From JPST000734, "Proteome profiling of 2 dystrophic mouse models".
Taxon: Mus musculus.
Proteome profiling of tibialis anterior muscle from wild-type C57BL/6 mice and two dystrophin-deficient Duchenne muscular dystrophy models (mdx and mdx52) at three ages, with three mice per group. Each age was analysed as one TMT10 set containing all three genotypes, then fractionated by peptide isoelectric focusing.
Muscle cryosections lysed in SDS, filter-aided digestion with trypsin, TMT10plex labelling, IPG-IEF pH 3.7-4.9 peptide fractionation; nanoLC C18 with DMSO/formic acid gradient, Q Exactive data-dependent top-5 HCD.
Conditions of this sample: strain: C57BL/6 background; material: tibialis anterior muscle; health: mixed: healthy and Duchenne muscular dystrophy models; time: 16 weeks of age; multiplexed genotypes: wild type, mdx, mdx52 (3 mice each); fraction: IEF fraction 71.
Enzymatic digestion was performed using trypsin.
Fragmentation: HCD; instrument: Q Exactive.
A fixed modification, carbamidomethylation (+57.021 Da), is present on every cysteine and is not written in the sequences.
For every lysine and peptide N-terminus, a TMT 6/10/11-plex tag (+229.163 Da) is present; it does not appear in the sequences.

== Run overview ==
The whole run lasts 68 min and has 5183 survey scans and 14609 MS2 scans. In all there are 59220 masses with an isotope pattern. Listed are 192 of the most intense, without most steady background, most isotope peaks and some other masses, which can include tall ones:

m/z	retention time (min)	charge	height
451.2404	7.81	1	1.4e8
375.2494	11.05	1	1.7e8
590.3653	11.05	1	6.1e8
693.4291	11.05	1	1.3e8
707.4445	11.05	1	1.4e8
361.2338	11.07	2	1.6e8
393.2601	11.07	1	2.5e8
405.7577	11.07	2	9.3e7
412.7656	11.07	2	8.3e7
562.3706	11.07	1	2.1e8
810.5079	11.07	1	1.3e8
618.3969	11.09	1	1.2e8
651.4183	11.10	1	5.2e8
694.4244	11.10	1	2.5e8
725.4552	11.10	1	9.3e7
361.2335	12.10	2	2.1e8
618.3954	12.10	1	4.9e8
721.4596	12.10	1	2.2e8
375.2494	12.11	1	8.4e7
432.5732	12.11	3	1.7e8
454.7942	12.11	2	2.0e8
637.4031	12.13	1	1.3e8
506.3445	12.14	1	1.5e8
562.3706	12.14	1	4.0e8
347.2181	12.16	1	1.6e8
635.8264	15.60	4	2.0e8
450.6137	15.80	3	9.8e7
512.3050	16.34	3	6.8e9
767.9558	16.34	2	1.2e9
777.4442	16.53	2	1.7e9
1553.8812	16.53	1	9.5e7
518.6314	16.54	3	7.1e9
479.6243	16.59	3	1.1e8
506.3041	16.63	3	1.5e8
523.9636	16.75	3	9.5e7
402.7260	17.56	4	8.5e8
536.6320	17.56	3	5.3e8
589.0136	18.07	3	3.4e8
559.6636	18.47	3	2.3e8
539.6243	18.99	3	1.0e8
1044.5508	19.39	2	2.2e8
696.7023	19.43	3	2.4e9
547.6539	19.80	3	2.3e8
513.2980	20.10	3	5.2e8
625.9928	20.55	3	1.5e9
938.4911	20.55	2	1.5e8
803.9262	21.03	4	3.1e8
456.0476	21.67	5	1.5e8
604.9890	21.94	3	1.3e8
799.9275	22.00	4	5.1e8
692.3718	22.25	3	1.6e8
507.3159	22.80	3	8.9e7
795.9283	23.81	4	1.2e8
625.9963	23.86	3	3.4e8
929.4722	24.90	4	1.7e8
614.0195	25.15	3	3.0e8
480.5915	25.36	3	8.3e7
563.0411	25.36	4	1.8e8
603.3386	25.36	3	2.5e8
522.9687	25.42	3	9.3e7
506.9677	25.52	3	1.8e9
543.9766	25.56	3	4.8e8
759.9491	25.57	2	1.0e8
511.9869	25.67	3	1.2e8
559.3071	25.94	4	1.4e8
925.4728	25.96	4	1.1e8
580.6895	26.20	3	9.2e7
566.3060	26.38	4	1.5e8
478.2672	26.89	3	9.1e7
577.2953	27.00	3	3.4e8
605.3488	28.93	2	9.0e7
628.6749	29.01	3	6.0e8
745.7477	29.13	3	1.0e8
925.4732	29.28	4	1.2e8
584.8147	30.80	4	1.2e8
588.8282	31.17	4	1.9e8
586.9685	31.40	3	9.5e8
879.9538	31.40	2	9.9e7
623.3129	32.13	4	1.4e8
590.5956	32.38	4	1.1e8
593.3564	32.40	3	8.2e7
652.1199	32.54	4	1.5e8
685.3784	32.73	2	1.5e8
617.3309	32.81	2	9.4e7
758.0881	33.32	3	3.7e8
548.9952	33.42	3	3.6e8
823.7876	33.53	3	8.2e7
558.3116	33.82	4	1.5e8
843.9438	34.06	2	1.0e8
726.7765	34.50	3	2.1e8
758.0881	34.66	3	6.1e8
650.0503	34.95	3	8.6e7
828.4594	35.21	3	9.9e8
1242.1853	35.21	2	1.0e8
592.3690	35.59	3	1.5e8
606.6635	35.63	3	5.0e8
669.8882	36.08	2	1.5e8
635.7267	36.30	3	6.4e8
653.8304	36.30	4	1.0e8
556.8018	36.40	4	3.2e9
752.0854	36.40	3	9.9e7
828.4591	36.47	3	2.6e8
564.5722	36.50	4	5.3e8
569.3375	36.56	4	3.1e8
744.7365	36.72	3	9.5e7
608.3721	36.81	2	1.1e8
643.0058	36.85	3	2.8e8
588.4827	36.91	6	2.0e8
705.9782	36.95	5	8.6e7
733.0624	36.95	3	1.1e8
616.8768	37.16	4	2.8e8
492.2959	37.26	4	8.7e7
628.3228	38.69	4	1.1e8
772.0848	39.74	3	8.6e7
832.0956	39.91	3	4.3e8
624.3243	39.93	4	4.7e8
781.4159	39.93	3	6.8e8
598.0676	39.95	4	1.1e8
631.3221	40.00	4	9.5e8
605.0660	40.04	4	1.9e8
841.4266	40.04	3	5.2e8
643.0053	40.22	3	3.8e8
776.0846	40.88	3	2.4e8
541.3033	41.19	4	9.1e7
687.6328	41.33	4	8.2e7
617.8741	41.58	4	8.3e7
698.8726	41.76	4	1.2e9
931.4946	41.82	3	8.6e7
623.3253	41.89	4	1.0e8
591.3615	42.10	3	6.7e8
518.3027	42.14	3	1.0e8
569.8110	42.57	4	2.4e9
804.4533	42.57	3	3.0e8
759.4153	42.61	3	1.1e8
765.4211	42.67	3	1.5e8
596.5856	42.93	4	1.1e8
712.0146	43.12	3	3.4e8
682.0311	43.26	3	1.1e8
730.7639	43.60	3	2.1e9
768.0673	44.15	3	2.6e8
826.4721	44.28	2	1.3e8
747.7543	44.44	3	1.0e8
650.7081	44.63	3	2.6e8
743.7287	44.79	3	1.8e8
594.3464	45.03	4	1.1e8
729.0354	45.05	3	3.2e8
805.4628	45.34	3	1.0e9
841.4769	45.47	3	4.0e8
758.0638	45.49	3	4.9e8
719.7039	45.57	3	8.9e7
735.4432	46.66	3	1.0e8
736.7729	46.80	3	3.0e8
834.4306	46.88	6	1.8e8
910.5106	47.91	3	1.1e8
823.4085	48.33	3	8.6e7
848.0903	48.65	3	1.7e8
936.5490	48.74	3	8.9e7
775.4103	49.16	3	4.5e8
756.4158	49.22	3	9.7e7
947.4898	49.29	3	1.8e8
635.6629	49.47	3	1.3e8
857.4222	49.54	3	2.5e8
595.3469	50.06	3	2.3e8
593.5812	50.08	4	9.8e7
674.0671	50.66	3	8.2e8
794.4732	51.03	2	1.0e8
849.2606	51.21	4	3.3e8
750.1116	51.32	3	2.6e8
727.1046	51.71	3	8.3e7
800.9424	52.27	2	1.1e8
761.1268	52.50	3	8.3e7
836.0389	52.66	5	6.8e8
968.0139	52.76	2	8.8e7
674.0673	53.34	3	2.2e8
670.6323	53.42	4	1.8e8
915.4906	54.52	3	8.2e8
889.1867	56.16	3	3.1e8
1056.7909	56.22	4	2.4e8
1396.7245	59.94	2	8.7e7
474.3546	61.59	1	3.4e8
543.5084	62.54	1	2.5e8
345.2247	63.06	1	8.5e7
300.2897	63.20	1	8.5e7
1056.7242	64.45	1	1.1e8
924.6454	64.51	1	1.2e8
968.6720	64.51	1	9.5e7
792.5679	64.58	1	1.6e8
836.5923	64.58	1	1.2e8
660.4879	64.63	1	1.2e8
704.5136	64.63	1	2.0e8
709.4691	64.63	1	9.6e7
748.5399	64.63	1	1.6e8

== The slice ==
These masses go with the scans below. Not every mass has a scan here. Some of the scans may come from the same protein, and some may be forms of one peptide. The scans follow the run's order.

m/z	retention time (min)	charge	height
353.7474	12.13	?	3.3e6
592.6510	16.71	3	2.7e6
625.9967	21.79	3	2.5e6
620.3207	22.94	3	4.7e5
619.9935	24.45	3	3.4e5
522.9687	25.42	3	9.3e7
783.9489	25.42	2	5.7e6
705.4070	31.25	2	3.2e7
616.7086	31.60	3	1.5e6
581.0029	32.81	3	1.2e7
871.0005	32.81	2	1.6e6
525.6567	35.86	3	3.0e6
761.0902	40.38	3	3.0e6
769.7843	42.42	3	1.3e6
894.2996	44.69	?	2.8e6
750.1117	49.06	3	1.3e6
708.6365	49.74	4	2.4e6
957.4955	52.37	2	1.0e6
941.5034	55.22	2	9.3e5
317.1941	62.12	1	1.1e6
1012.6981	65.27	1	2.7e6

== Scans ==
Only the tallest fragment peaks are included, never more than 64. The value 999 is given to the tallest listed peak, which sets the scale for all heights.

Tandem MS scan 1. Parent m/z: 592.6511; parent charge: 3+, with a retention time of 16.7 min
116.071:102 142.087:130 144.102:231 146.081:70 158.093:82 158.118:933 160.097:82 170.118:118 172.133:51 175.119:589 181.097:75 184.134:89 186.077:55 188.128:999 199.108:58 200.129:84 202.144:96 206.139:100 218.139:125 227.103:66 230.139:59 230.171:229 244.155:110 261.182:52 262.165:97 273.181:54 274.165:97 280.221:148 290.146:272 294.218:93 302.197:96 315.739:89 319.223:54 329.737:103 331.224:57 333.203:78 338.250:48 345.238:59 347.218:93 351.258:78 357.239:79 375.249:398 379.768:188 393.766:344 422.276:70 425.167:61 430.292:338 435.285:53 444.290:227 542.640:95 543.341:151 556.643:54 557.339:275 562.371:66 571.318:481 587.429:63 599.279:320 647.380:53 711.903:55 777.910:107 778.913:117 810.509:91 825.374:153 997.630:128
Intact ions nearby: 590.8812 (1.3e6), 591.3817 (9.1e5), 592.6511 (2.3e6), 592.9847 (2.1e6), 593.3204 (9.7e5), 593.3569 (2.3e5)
Explained peaks:
175.119	y1 +R
290.146	y2 +D
587.429	b1 +K
294.218	b1²⁺
329.737	b2²⁺ +A
393.766	b3²⁺ +Q
444.290	b4²⁺ +T
557.339	b6²⁺ +PE
158.093	y1-NH3
599.279	y5-CH4SO
825.374	y7-CH4SO
435.285	b4-H2O²⁺
571.318	parent-CH4SO³⁺
230.171	cleaved tag
Peptide: KAQTPEPM(+15.99)EDR
Confidence: secure

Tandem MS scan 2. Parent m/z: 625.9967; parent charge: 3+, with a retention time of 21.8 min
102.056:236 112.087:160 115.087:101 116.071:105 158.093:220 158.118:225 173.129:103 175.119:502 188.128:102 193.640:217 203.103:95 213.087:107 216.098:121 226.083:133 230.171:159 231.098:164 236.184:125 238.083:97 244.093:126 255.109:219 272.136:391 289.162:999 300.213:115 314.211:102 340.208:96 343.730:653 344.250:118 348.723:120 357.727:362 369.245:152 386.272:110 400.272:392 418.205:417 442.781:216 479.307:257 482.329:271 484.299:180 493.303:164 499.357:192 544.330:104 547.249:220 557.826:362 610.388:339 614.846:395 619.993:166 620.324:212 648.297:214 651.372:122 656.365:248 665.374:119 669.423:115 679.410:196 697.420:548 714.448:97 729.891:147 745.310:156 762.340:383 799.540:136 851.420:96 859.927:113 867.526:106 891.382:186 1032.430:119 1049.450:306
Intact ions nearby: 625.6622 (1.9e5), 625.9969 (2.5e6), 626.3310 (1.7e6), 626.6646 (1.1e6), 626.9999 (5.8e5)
Explained peaks:
175.119	y1 +R
289.162	y2 +N
418.205	y3 +E
547.249	y4 +E
648.297	y5 +T
762.340	y6 +N
891.382	y7 +E
1049.450	y9 +GT
386.272	b1 +R
193.640	b1²⁺
499.357	b2 +L
314.211	b3²⁺ +Q
714.448	b4 +S
357.727	b4²⁺
442.781	b6²⁺ +IG
493.303	b7²⁺ +T
557.826	b8²⁺ +E
614.846	b9²⁺ +N
665.374	b10²⁺ +T
729.891	b11²⁺ +E
158.093	y1-NH3
272.136	y2-NH3
745.310	y6-NH3
1032.430	y9-NH3
482.329	b2-NH3
610.388	b3-NH3
697.420	b4-NH3
348.723	b4-H2O²⁺
867.526	b6-NH3
484.299	b7-H2O²⁺
656.365	b10-H2O²⁺
619.993	parent-H2O³⁺
620.324	parent-NH3³⁺
203.103	int TE-CO
213.087	int TE-H2O
216.098	int QS
226.083	int EN-H2O
231.098	int TE
244.093	int EN
102.056	Imm-E
112.087	Imm-R-NH3
230.171	cleaved tag
Peptide: RLQSIGTENTEENR
Confidence: secure

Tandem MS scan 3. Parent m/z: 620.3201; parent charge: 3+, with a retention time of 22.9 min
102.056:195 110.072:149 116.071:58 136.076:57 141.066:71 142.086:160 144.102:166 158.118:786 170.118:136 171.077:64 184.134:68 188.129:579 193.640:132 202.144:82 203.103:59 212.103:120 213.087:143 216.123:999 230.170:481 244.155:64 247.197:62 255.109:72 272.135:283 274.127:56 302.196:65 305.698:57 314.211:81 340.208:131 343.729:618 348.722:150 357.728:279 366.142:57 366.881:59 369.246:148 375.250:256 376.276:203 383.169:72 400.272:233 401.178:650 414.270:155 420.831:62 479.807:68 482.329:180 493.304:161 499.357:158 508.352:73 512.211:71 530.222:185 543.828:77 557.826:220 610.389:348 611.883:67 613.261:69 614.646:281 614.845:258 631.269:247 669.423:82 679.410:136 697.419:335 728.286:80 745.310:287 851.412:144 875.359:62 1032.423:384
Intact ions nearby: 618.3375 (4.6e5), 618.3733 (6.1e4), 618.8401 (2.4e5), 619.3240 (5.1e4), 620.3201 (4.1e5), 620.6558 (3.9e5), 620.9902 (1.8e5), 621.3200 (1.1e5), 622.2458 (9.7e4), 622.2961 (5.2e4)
Compared with scan 2, this peptide measures about 17.03 Da lighter. The peaks in common include that scan's b1²⁺, b2, b3²⁺, b4²⁺, b7²⁺, b8²⁺ and b9²⁺. Moved by the same mass: that scan's y2 to 272.135, y3 to 401.178, y4 to 530.222, y5 to 631.269, y6 to 745.310.
Explained peaks:
272.135	y2 +N(-17.03)R
401.178	y3 +E
530.222	y4 +E
631.269	y5 +T
745.310	y6 +N
1032.423	y9 +GTE
193.640	b1²⁺ +R
499.357	b2 +L
314.211	b3²⁺ +Q
357.728	b4²⁺ +S
414.270	b5²⁺ +I
493.304	b7²⁺ +GT
557.826	b8²⁺ +E
614.845	b9²⁺ +N
255.109	y2-NH3
383.169	y3-H2O
512.211	y4-H2O
613.261	y5-H2O
728.286	y6-NH3
482.329	b2-NH3
610.389	b3-NH3
305.698	b3-NH3²⁺
697.419	b4-NH3
348.722	b4-H2O²⁺
614.646	parent-NH3³⁺
102.056	Imm-E
230.170	cleaved tag
Peptide: RLQSIGTENTEEN(-17.03)R
Confidence: favoured

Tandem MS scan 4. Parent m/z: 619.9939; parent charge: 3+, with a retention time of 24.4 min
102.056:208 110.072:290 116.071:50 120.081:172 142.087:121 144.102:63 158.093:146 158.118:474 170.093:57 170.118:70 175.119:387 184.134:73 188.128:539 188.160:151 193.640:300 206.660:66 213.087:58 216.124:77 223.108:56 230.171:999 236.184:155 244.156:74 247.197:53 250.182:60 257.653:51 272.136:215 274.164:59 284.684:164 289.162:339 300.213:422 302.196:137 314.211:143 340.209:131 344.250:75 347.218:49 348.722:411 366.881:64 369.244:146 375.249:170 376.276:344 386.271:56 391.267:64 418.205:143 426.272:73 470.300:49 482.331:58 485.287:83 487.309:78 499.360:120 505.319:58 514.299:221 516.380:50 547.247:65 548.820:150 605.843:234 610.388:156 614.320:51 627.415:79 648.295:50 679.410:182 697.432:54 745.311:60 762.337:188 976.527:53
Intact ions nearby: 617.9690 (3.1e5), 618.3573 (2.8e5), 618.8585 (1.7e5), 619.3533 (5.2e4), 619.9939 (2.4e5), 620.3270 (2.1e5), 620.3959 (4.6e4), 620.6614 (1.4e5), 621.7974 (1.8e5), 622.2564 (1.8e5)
Compared with scan 2, the neutral mass is about 18.01 Da lighter. Shared peaks include scan 2's b2, b3²⁺, y1, y2, y3, y4, y5 and y6. Shifted by that mass, divided by the ion's charge: scan 2's b4²⁺ to 348.722, b8²⁺ to 548.820, b9²⁺ to 605.843.
Explained peaks:
175.119	y1 +R
289.162	y2 +N
418.205	y3 +E
547.247	y4 +E
648.295	y5 +T
762.337	y6 +N
386.271	b1 +R
193.640	b1²⁺
499.360	b2 +L
250.182	b2²⁺
627.415	b3 +Q
314.211	b3²⁺
348.722	b4²⁺ +S(-18.01)
548.820	b8²⁺
605.843	b9²⁺ +N
158.093	y1-NH3
272.136	y2-NH3
745.311	y6-NH3
482.331	b2-NH3
610.388	b3-NH3
679.410	b4-NH3
340.209	b4-NH3²⁺
614.320	parent-NH3³⁺
102.056	Imm-E
230.171	cleaved tag
Peptide: RLQS(-18.01)IGTENTEENR
Confidence: probable

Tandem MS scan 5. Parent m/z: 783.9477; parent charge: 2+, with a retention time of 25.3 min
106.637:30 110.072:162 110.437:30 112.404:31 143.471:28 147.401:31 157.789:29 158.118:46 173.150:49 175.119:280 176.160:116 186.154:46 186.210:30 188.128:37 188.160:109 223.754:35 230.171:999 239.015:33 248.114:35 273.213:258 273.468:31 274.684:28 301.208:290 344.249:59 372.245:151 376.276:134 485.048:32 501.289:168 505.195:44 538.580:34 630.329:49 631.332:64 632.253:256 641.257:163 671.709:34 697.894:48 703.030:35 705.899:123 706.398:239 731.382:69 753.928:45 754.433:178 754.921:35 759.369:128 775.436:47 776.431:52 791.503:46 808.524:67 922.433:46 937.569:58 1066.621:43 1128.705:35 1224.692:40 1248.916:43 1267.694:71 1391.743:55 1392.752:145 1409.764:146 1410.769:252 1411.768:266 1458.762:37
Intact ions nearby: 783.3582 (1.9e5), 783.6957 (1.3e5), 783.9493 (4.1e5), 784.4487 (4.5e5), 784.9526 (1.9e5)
Explained peaks:
175.119	y1 +R
808.524	y4 +YIK
937.569	y5 +E
1066.621	y6 +E
301.208	b1 +A
372.245	b2 +A
501.289	b3 +Q(+0.98)
630.329	b4 +E
759.369	b5 +E
922.433	b6 +Y
791.503	y4-NH3
273.213	a1
344.249	a2
731.382	a5
775.436	parent-NH3²⁺
230.171	cleaved tag
Peptide: AAQ(+0.98)EEYIKR
Confidence: secure

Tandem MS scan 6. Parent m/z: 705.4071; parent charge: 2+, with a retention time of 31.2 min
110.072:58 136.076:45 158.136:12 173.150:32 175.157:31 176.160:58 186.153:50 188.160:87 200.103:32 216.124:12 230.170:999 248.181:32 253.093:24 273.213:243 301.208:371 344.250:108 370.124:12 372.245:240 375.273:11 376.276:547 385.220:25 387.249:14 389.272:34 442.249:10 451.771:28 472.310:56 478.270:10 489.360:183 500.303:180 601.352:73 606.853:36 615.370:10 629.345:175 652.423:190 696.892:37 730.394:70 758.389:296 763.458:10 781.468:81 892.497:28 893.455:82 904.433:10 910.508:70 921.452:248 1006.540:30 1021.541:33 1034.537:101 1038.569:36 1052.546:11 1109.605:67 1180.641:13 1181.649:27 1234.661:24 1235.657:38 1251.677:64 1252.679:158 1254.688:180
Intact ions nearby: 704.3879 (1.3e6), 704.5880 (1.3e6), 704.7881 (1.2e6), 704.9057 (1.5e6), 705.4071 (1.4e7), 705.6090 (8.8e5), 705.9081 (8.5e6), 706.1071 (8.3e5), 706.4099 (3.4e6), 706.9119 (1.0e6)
Explained peaks:
376.276	y1 +K
489.360	y2 +I
652.423	y3 +Y
781.468	y4 +E
910.508	y5 +E
1038.569	y6 +Q
1109.605	y7 +A
301.208	b1 +A
372.245	b2 +A
500.303	b3 +Q
629.345	b4 +E
758.389	b5 +E
921.452	b6 +Y
1034.537	b7 +I
763.458	y4-H2O
892.497	y5-H2O
1021.541	y6-NH3
904.433	b6-NH3
273.213	a1
344.250	a2
472.310	a3
601.352	a4
730.394	a5
893.455	a6
1006.540	a7
696.892	parent-NH3²⁺
200.103	int AQ
136.076	Imm-Y
230.170	cleaved tag
Peptide: AAQEEYIK
Confidence: secure

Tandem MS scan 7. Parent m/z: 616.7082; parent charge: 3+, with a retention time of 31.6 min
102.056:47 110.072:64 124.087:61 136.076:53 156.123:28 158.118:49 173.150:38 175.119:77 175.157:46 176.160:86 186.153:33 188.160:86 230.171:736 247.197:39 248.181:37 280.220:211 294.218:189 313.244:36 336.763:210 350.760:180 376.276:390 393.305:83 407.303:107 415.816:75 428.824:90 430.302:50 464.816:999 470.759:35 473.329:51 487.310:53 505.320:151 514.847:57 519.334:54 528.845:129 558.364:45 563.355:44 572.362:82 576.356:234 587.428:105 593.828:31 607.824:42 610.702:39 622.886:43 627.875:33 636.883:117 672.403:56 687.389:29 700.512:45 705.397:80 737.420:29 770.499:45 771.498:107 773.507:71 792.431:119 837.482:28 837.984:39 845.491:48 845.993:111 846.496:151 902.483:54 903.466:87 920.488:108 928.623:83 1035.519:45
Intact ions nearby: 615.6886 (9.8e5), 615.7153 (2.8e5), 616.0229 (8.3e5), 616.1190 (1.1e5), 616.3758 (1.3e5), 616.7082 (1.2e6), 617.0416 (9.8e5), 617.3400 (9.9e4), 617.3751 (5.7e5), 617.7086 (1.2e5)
Explained peaks:
376.276	y1 +K
505.320	y2 +E
576.356	y3 +A
705.397	y4 +E
792.431	y5 +S
920.488	y6 +Q
1035.519	y7 +D
587.428	b1 +K
294.218	b1²⁺
700.512	b2 +I
350.760	b2²⁺
407.303	b3²⁺ +L
928.623	b4 +D
464.816	b4²⁺
528.845	b5²⁺ +Q
572.362	b6²⁺ +S
636.883	b7²⁺ +E
672.403	b8²⁺ +A
487.310	y2-H2O
687.389	y4-H2O
902.483	y6-H2O
903.466	y6-NH3
563.355	b6-H2O²⁺
627.875	b7-H2O²⁺
610.702	parent-H2O³⁺
102.056	Imm-E
230.171	cleaved tag
Peptide: KILDQSEAEK
Confidence: secure

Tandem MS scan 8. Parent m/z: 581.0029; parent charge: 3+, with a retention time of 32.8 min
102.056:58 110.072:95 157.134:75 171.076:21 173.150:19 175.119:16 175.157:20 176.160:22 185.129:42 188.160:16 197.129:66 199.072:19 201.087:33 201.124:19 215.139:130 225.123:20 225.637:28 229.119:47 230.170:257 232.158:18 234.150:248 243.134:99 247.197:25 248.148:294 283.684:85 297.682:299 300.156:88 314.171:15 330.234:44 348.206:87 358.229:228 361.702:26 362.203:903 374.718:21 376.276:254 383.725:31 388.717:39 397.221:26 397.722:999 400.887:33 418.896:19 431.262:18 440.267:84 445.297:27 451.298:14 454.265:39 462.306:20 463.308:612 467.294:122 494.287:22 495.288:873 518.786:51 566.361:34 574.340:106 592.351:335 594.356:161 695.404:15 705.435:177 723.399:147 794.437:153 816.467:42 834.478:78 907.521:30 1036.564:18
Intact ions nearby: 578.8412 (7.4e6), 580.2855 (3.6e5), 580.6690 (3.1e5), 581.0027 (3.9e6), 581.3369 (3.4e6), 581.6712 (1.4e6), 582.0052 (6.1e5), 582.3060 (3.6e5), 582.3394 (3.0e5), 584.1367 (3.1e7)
Explained peaks:
376.276	y1 +K
463.308	y2 +S
232.158	y2²⁺
592.351	y3 +E
705.435	y4 +L
834.478	y5 +E
358.229	b1 +Q
495.288	b2 +H
248.148	b2²⁺
594.356	b3 +V
297.682	b3²⁺
723.399	b4 +E
362.203	b4²⁺
794.437	b5 +A
397.722	b5²⁺
907.521	b6 +I
454.265	b6²⁺
1036.564	b7 +E
518.786	b7²⁺
445.297	y2-H2O
574.340	y3-H2O
816.467	y5-H2O
388.717	b5-H2O²⁺
330.234	a1
467.294	a2
566.361	a3
695.404	a4
157.134	int AI-CO
185.129	int AI
201.087	int EA
201.124	int VE-CO
215.139	int IE-CO
225.123	int IE-H2O
229.119	int VE
243.134	int IE
300.156	int VEA
314.171	int EAI
102.056	Imm-E
110.072	Imm-H
230.170	cleaved tag
Peptide: QHVEAIELESK
Confidence: secure

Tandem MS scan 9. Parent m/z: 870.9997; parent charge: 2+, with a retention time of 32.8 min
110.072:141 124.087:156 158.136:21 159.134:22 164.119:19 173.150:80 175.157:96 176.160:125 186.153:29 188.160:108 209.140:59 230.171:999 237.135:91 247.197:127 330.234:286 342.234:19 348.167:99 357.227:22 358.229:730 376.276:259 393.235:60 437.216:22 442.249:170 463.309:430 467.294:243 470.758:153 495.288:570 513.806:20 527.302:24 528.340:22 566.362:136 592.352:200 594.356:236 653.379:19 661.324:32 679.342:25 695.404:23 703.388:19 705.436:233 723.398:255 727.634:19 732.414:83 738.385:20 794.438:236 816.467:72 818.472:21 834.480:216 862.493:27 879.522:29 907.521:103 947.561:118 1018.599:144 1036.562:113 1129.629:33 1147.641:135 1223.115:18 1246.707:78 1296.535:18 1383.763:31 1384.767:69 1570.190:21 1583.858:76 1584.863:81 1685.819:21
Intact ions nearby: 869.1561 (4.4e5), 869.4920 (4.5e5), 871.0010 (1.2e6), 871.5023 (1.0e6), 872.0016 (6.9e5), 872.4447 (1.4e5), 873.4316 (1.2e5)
Same neutral mass as scan 8, in a different charge state and at about the same time. Recurring here: scan 8's b5, b6, b7, y1, y2, y3, y4 and y5.
Explained peaks:
376.276	y1 +K
463.309	y2 +S
592.352	y3 +E
705.436	y4 +L
834.480	y5 +E
947.561	y6 +I
1018.599	y7 +A
1147.641	y8 +E
1246.707	y9 +V
1383.763	y10 +H
358.229	b1 +Q
495.288	b2 +H
594.356	b3 +V
723.398	b4 +E
794.438	b5 +A
907.521	b6 +I
1036.562	b7 +E
816.467	y5-H2O
1129.629	y8-H2O
330.234	a1
467.294	a2
566.362	a3
695.404	a4
879.522	a6
862.493	parent-NH3²⁺
209.140	int HV-CO
237.135	int HV
437.216	int HVEA
110.072	Imm-H
230.171	cleaved tag
Peptide: QHVEAIELESK
Confidence: secure

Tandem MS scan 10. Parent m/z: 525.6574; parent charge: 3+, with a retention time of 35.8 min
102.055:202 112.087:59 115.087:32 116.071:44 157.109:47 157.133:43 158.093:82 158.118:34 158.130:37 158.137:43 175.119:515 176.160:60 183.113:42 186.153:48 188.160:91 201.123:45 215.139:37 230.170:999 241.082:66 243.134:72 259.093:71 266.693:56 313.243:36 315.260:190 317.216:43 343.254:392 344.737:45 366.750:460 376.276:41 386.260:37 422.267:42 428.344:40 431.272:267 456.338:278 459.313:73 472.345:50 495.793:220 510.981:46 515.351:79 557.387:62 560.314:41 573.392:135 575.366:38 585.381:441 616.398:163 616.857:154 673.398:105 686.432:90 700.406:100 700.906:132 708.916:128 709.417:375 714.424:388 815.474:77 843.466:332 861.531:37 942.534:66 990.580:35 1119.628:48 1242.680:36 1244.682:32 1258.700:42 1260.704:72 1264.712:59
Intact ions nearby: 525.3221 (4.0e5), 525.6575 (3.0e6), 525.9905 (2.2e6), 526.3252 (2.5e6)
Explained peaks:
175.119	y1 +R
266.693	y2²⁺ +K
317.216	y3²⁺ +T
366.750	y4²⁺ +V
861.531	y5 +E
431.272	y5²⁺
990.580	y6 +E
495.793	y6²⁺
1119.628	y7 +E
560.314	y7²⁺
616.857	y8²⁺ +L
343.254	b1 +L
456.338	b2 +L
585.381	b3 +E
714.424	b4 +E
843.466	b5 +E
942.534	b6 +V
157.109	y1-H2O
158.093	y1-NH3
515.351	y2-NH3
616.398	y3-NH3
422.267	y5-H2O²⁺
315.260	a1
428.344	a2
557.387	a3
686.432	a4
815.474	a5
183.113	int VT-H2O
201.123	int VT
215.139	int LE-CO
241.082	int EE-H2O
243.134	int LE
259.093	int EE
459.313	int TK
102.055	Imm-E
112.087	Imm-R-NH3
230.170	cleaved tag
Peptide: LLEEEVTKR
Confidence: secure

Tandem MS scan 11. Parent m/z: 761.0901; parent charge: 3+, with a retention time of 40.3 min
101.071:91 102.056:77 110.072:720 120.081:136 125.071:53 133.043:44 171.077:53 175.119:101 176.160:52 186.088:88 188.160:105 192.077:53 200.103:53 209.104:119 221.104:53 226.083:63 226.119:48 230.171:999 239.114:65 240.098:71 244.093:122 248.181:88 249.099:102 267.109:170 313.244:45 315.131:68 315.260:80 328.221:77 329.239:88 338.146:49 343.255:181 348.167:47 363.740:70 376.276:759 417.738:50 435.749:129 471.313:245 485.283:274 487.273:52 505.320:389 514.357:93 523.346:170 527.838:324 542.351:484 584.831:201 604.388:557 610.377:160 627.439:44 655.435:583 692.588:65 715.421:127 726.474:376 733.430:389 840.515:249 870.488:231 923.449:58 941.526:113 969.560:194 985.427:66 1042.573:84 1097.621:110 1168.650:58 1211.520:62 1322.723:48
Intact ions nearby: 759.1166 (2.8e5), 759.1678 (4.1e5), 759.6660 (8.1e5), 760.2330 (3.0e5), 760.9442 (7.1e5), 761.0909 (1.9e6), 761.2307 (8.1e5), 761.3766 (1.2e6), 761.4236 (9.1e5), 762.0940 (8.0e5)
Explained peaks:
376.276	y1 +K
505.320	y2 +E
604.388	y3 +V
733.430	y4 +E
870.488	y5 +H
435.749	y5²⁺
941.526	y6 +A
1042.573	y7 +T
343.255	b1 +L
471.313	b2 +Q
542.351	b3 +A
655.435	b4 +L
726.474	b5 +A
840.515	b6 +N
969.560	b7 +E
1097.621	b8 +Q
1168.650	b9 +A
715.421	y4-H2O
1322.723	b11-H2O
315.260	a1
514.357	a3
627.439	a4
186.088	int AN
200.103	int QA
209.104	int AH
226.083	int NE-H2O
239.114	int HE-CO
244.093	int NE
249.099	int HE-H2O
267.109	int HE
315.131	int ANE
338.146	int AHE
101.071	Imm-Q
102.056	Imm-E
110.072	Imm-H
230.171	cleaved tag
Peptide: LQALANEQAATAHEVEK
Confidence: secure

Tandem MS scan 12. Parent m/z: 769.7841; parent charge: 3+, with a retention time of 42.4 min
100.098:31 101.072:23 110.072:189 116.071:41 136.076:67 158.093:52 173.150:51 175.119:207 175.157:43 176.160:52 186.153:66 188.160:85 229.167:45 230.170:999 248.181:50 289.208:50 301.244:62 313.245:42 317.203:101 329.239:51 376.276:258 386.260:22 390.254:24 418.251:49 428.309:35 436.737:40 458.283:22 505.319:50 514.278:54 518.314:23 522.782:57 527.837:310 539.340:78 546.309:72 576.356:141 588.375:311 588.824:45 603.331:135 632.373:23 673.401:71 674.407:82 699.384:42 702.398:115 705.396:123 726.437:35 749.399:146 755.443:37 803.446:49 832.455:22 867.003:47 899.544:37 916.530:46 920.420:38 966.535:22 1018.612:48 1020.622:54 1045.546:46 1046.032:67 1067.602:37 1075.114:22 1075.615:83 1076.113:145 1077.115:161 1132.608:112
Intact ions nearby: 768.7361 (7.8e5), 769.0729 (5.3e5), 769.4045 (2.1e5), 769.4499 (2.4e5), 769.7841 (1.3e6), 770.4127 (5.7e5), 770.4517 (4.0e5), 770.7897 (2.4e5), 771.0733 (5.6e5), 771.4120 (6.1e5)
Explained peaks:
376.276	y1 +K
505.319	y2 +E
576.356	y3 +A
705.396	y4 +E
588.375	y6²⁺ +LK
317.203	b1 +S
418.251	b2 +T
546.309	b3 +Q
603.331	b4 +G
702.398	b5 +V
803.446	b6 +T
916.530	b7 +L
1132.608	b9 +TD
966.535	b14²⁺
289.208	a1
390.254	a2
518.314	a3
674.407	a5
101.072	Imm-Q
230.170	cleaved tag
Peptide: STQGVTLTDLKEAEK
Confidence: secure

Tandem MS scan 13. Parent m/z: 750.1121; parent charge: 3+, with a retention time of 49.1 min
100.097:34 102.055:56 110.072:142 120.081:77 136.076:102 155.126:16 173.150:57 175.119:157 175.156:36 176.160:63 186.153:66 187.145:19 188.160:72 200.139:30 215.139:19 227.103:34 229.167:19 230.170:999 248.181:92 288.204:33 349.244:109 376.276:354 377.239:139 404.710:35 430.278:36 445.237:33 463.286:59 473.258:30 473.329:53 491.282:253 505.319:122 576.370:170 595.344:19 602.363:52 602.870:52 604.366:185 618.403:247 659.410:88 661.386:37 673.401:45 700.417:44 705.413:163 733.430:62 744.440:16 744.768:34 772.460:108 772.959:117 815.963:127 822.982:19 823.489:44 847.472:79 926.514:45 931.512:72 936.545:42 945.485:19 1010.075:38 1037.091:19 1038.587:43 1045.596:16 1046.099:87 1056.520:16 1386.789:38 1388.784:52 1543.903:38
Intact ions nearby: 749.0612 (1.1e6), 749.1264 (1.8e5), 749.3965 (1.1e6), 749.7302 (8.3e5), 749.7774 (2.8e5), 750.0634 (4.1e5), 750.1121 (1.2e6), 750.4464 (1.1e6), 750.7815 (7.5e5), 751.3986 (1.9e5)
Explained peaks:
376.276	y1 +K
505.319	y2 +E
618.403	y3 +I
733.430	y4 +D
847.472	y5 +N
602.870	y6²⁺ +K
659.410	y7²⁺ +I
1543.903	y9 +PE
772.460	y9²⁺
822.982	y10²⁺ +T
936.545	y12²⁺ +NI
377.239	b1 +F
491.282	b2 +N
604.366	b3 +I
705.413	b4 +T
931.512	b6 +PE
815.963	b10²⁺
349.244	a1
463.286	a2
576.370	a3
744.440	parent-NH3³⁺
187.145	int IT-CO
215.139	int IT
227.103	int PE
700.417	int IKND
926.514	int PEIKND
102.055	Imm-E
120.081	Imm-F
230.170	cleaved tag
744.768	parent-NH3³⁺ isotope
772.959	y9²⁺ isotope
Peptide: FNITPEIKNDIEK
Confidence: secure

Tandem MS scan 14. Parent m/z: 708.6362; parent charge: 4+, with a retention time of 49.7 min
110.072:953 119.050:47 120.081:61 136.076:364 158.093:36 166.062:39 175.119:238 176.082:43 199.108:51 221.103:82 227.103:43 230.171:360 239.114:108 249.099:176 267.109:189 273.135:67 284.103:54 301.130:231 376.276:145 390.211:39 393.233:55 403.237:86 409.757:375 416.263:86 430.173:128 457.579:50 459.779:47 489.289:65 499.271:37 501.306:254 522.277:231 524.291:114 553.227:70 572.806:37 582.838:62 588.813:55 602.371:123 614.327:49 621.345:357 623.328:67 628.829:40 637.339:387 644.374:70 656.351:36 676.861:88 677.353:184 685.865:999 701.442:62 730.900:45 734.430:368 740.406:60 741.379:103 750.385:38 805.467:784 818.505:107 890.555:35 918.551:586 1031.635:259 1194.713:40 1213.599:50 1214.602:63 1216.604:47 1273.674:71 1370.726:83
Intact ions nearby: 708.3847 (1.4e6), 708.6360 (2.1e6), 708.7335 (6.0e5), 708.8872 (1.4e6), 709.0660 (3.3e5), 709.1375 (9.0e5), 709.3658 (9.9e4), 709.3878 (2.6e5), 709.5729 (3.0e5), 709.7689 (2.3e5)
Explained peaks:
175.119	y1 +R
390.211	y3 +SQ
818.505	y5 +KA
409.757	y5²⁺
393.233	b1 +Y
522.277	b2 +E
621.345	b3 +V
734.430	b4 +L
805.467	b5 +A
918.551	b6 +L
1031.635	b7 +L
730.900	b10²⁺ +YHE
158.093	y1-NH3
628.829	y9-H2O²⁺
677.353	y10-H2O²⁺
890.555	a6
199.108	int EP-CO
227.103	int EP
239.114	int HE-CO
249.099	int HE-H2O
267.109	int HE
273.135	int YH-CO
301.130	int YH
430.173	int YHE
110.072	Imm-H
136.076	Imm-Y
230.171	cleaved tag
Peptide: YEVLALLYHEPPEDDKASQR
Confidence: probable

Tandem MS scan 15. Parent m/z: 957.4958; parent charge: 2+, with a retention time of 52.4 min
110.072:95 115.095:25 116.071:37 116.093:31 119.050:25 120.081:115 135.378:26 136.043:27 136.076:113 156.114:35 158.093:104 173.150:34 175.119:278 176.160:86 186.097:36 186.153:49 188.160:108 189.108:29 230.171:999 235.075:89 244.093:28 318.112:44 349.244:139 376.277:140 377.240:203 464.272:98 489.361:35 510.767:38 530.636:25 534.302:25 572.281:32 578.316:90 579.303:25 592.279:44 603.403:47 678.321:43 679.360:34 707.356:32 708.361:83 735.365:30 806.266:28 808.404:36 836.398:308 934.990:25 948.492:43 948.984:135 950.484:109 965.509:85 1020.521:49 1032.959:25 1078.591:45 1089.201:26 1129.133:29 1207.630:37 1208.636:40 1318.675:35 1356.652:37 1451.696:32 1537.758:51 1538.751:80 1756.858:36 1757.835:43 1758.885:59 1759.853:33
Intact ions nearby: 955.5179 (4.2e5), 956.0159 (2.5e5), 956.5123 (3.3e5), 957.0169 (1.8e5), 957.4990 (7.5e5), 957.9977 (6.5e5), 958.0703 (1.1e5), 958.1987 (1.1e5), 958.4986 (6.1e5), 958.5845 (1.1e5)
Explained peaks:
175.119	y1 +R
965.509	y9
1078.591	y10 +I
1207.630	y11 +E
1537.758	y14 +SNE
377.240	b1 +F
464.272	b2 +S
578.316	b3 +N
707.356	b4 +E
836.398	b5 +E
1020.521	b7 +IA
158.093	y1-NH3
1318.675	y12-H2O
349.244	a1
679.360	a4
808.404	a5
948.492	parent-H2O²⁺
948.984	parent-NH3²⁺
120.081	Imm-F
230.171	cleaved tag
1208.636	y11 isotope
1538.751	y14 isotope
Peptide: FSNEEIAM(+31.99)ATVTALR
Confidence: probable

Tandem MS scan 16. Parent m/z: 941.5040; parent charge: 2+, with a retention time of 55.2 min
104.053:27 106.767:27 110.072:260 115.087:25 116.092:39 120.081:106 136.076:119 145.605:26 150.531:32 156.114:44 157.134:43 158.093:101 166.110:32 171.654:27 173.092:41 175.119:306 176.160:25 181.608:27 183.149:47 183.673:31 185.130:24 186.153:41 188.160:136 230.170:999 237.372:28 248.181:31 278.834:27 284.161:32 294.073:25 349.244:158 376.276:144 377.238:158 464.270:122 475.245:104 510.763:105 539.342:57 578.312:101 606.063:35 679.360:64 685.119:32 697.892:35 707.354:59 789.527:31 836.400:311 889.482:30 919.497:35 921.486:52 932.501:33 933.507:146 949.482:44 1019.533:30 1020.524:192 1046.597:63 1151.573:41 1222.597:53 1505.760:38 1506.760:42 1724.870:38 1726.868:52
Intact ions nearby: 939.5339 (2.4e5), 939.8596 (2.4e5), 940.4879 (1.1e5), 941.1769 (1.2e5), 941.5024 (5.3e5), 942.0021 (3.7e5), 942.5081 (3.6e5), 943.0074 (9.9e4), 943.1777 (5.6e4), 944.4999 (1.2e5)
Relative to scan 15, the neutral mass is about 31.98 Da lighter. Shared peaks include scan 15's b1, b2, b3, b4, b5, b7 and y1. Moved by the same mass: that scan's y9 to 933.507, y10 to 1046.597, y14 to 1505.760.
Explained peaks:
175.119	y1 +R
933.507	y9
1046.597	y10 +I
1505.760	y14
377.238	b1 +F
464.270	b2 +S
578.312	b3 +N
707.354	b4 +E
836.400	b5 +E
949.482	b6 +I
1020.524	b7 +A
1151.573	b8 +M
1222.597	b9 +A
158.093	y1-NH3
349.244	a1
679.360	a4
921.486	a6
932.501	parent-H2O²⁺
157.134	int IA-CO
173.092	int AT
185.130	int IA
104.053	Imm-M
120.081	Imm-F
230.170	cleaved tag
1506.760	y14 isotope
Peptide: FSNEEIAMATVTALR
Confidence: secure

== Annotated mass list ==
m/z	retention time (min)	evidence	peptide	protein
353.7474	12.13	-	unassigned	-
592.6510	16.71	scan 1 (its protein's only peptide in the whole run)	KAQTPEPM(+15.99)EDR	Ccdc9b (rests on one peptide)
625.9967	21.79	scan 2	RLQSIGTENTEENR	Aldoa
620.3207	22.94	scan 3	RLQSIGTENTEEN(-17.03)R (uncertain)	Aldoa, if the peptide is right
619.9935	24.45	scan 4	RLQS(-18.01)IGTENTEENR	Aldoa
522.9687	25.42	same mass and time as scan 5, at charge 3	AAQ(+0.98)EEYIKR	Aldoa
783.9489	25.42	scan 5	AAQ(+0.98)EEYIKR	Aldoa
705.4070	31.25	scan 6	AAQEEYIK	Aldoa
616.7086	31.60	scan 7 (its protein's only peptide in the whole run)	KILDQSEAEK	Mvp (rests on one peptide)
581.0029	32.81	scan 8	QHVEAIELESK	Ktn1
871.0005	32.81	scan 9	QHVEAIELESK	Ktn1
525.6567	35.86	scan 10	LLEEEVTKR	Golgb1
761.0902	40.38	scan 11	LQALANEQAATAHEVEK	a variant or close relative of Ktn1
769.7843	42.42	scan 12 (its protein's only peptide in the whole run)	STQGVTLTDLKEAEK	Ppp1r12c (rests on one peptide)
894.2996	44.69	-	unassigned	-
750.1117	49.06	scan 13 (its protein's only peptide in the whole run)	FNITPEIKNDIEK	Crat (rests on one peptide)
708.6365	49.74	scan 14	YEVLALLYHEPPEDDKASQR	Casq1
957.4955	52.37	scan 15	FSNEEIAM(+31.99)ATVTALR	Aldoa
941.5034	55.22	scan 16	FSNEEIAMATVTALR	Aldoa
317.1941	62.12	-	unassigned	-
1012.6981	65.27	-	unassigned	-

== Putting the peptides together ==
- Scans 2, 4, 5, 6, 15 and 16: 4 peptides of Fructose-bisphosphate aldolase A (Aldoa, P05064). These scans cover residues 43-56, 244-258 and 323-331 of its 364 residues. Scan 3 may belong here too.
- Scans 8, 9 and 11: 2 peptides of Kinectin (Ktn1, Q61595) or of its close relatives.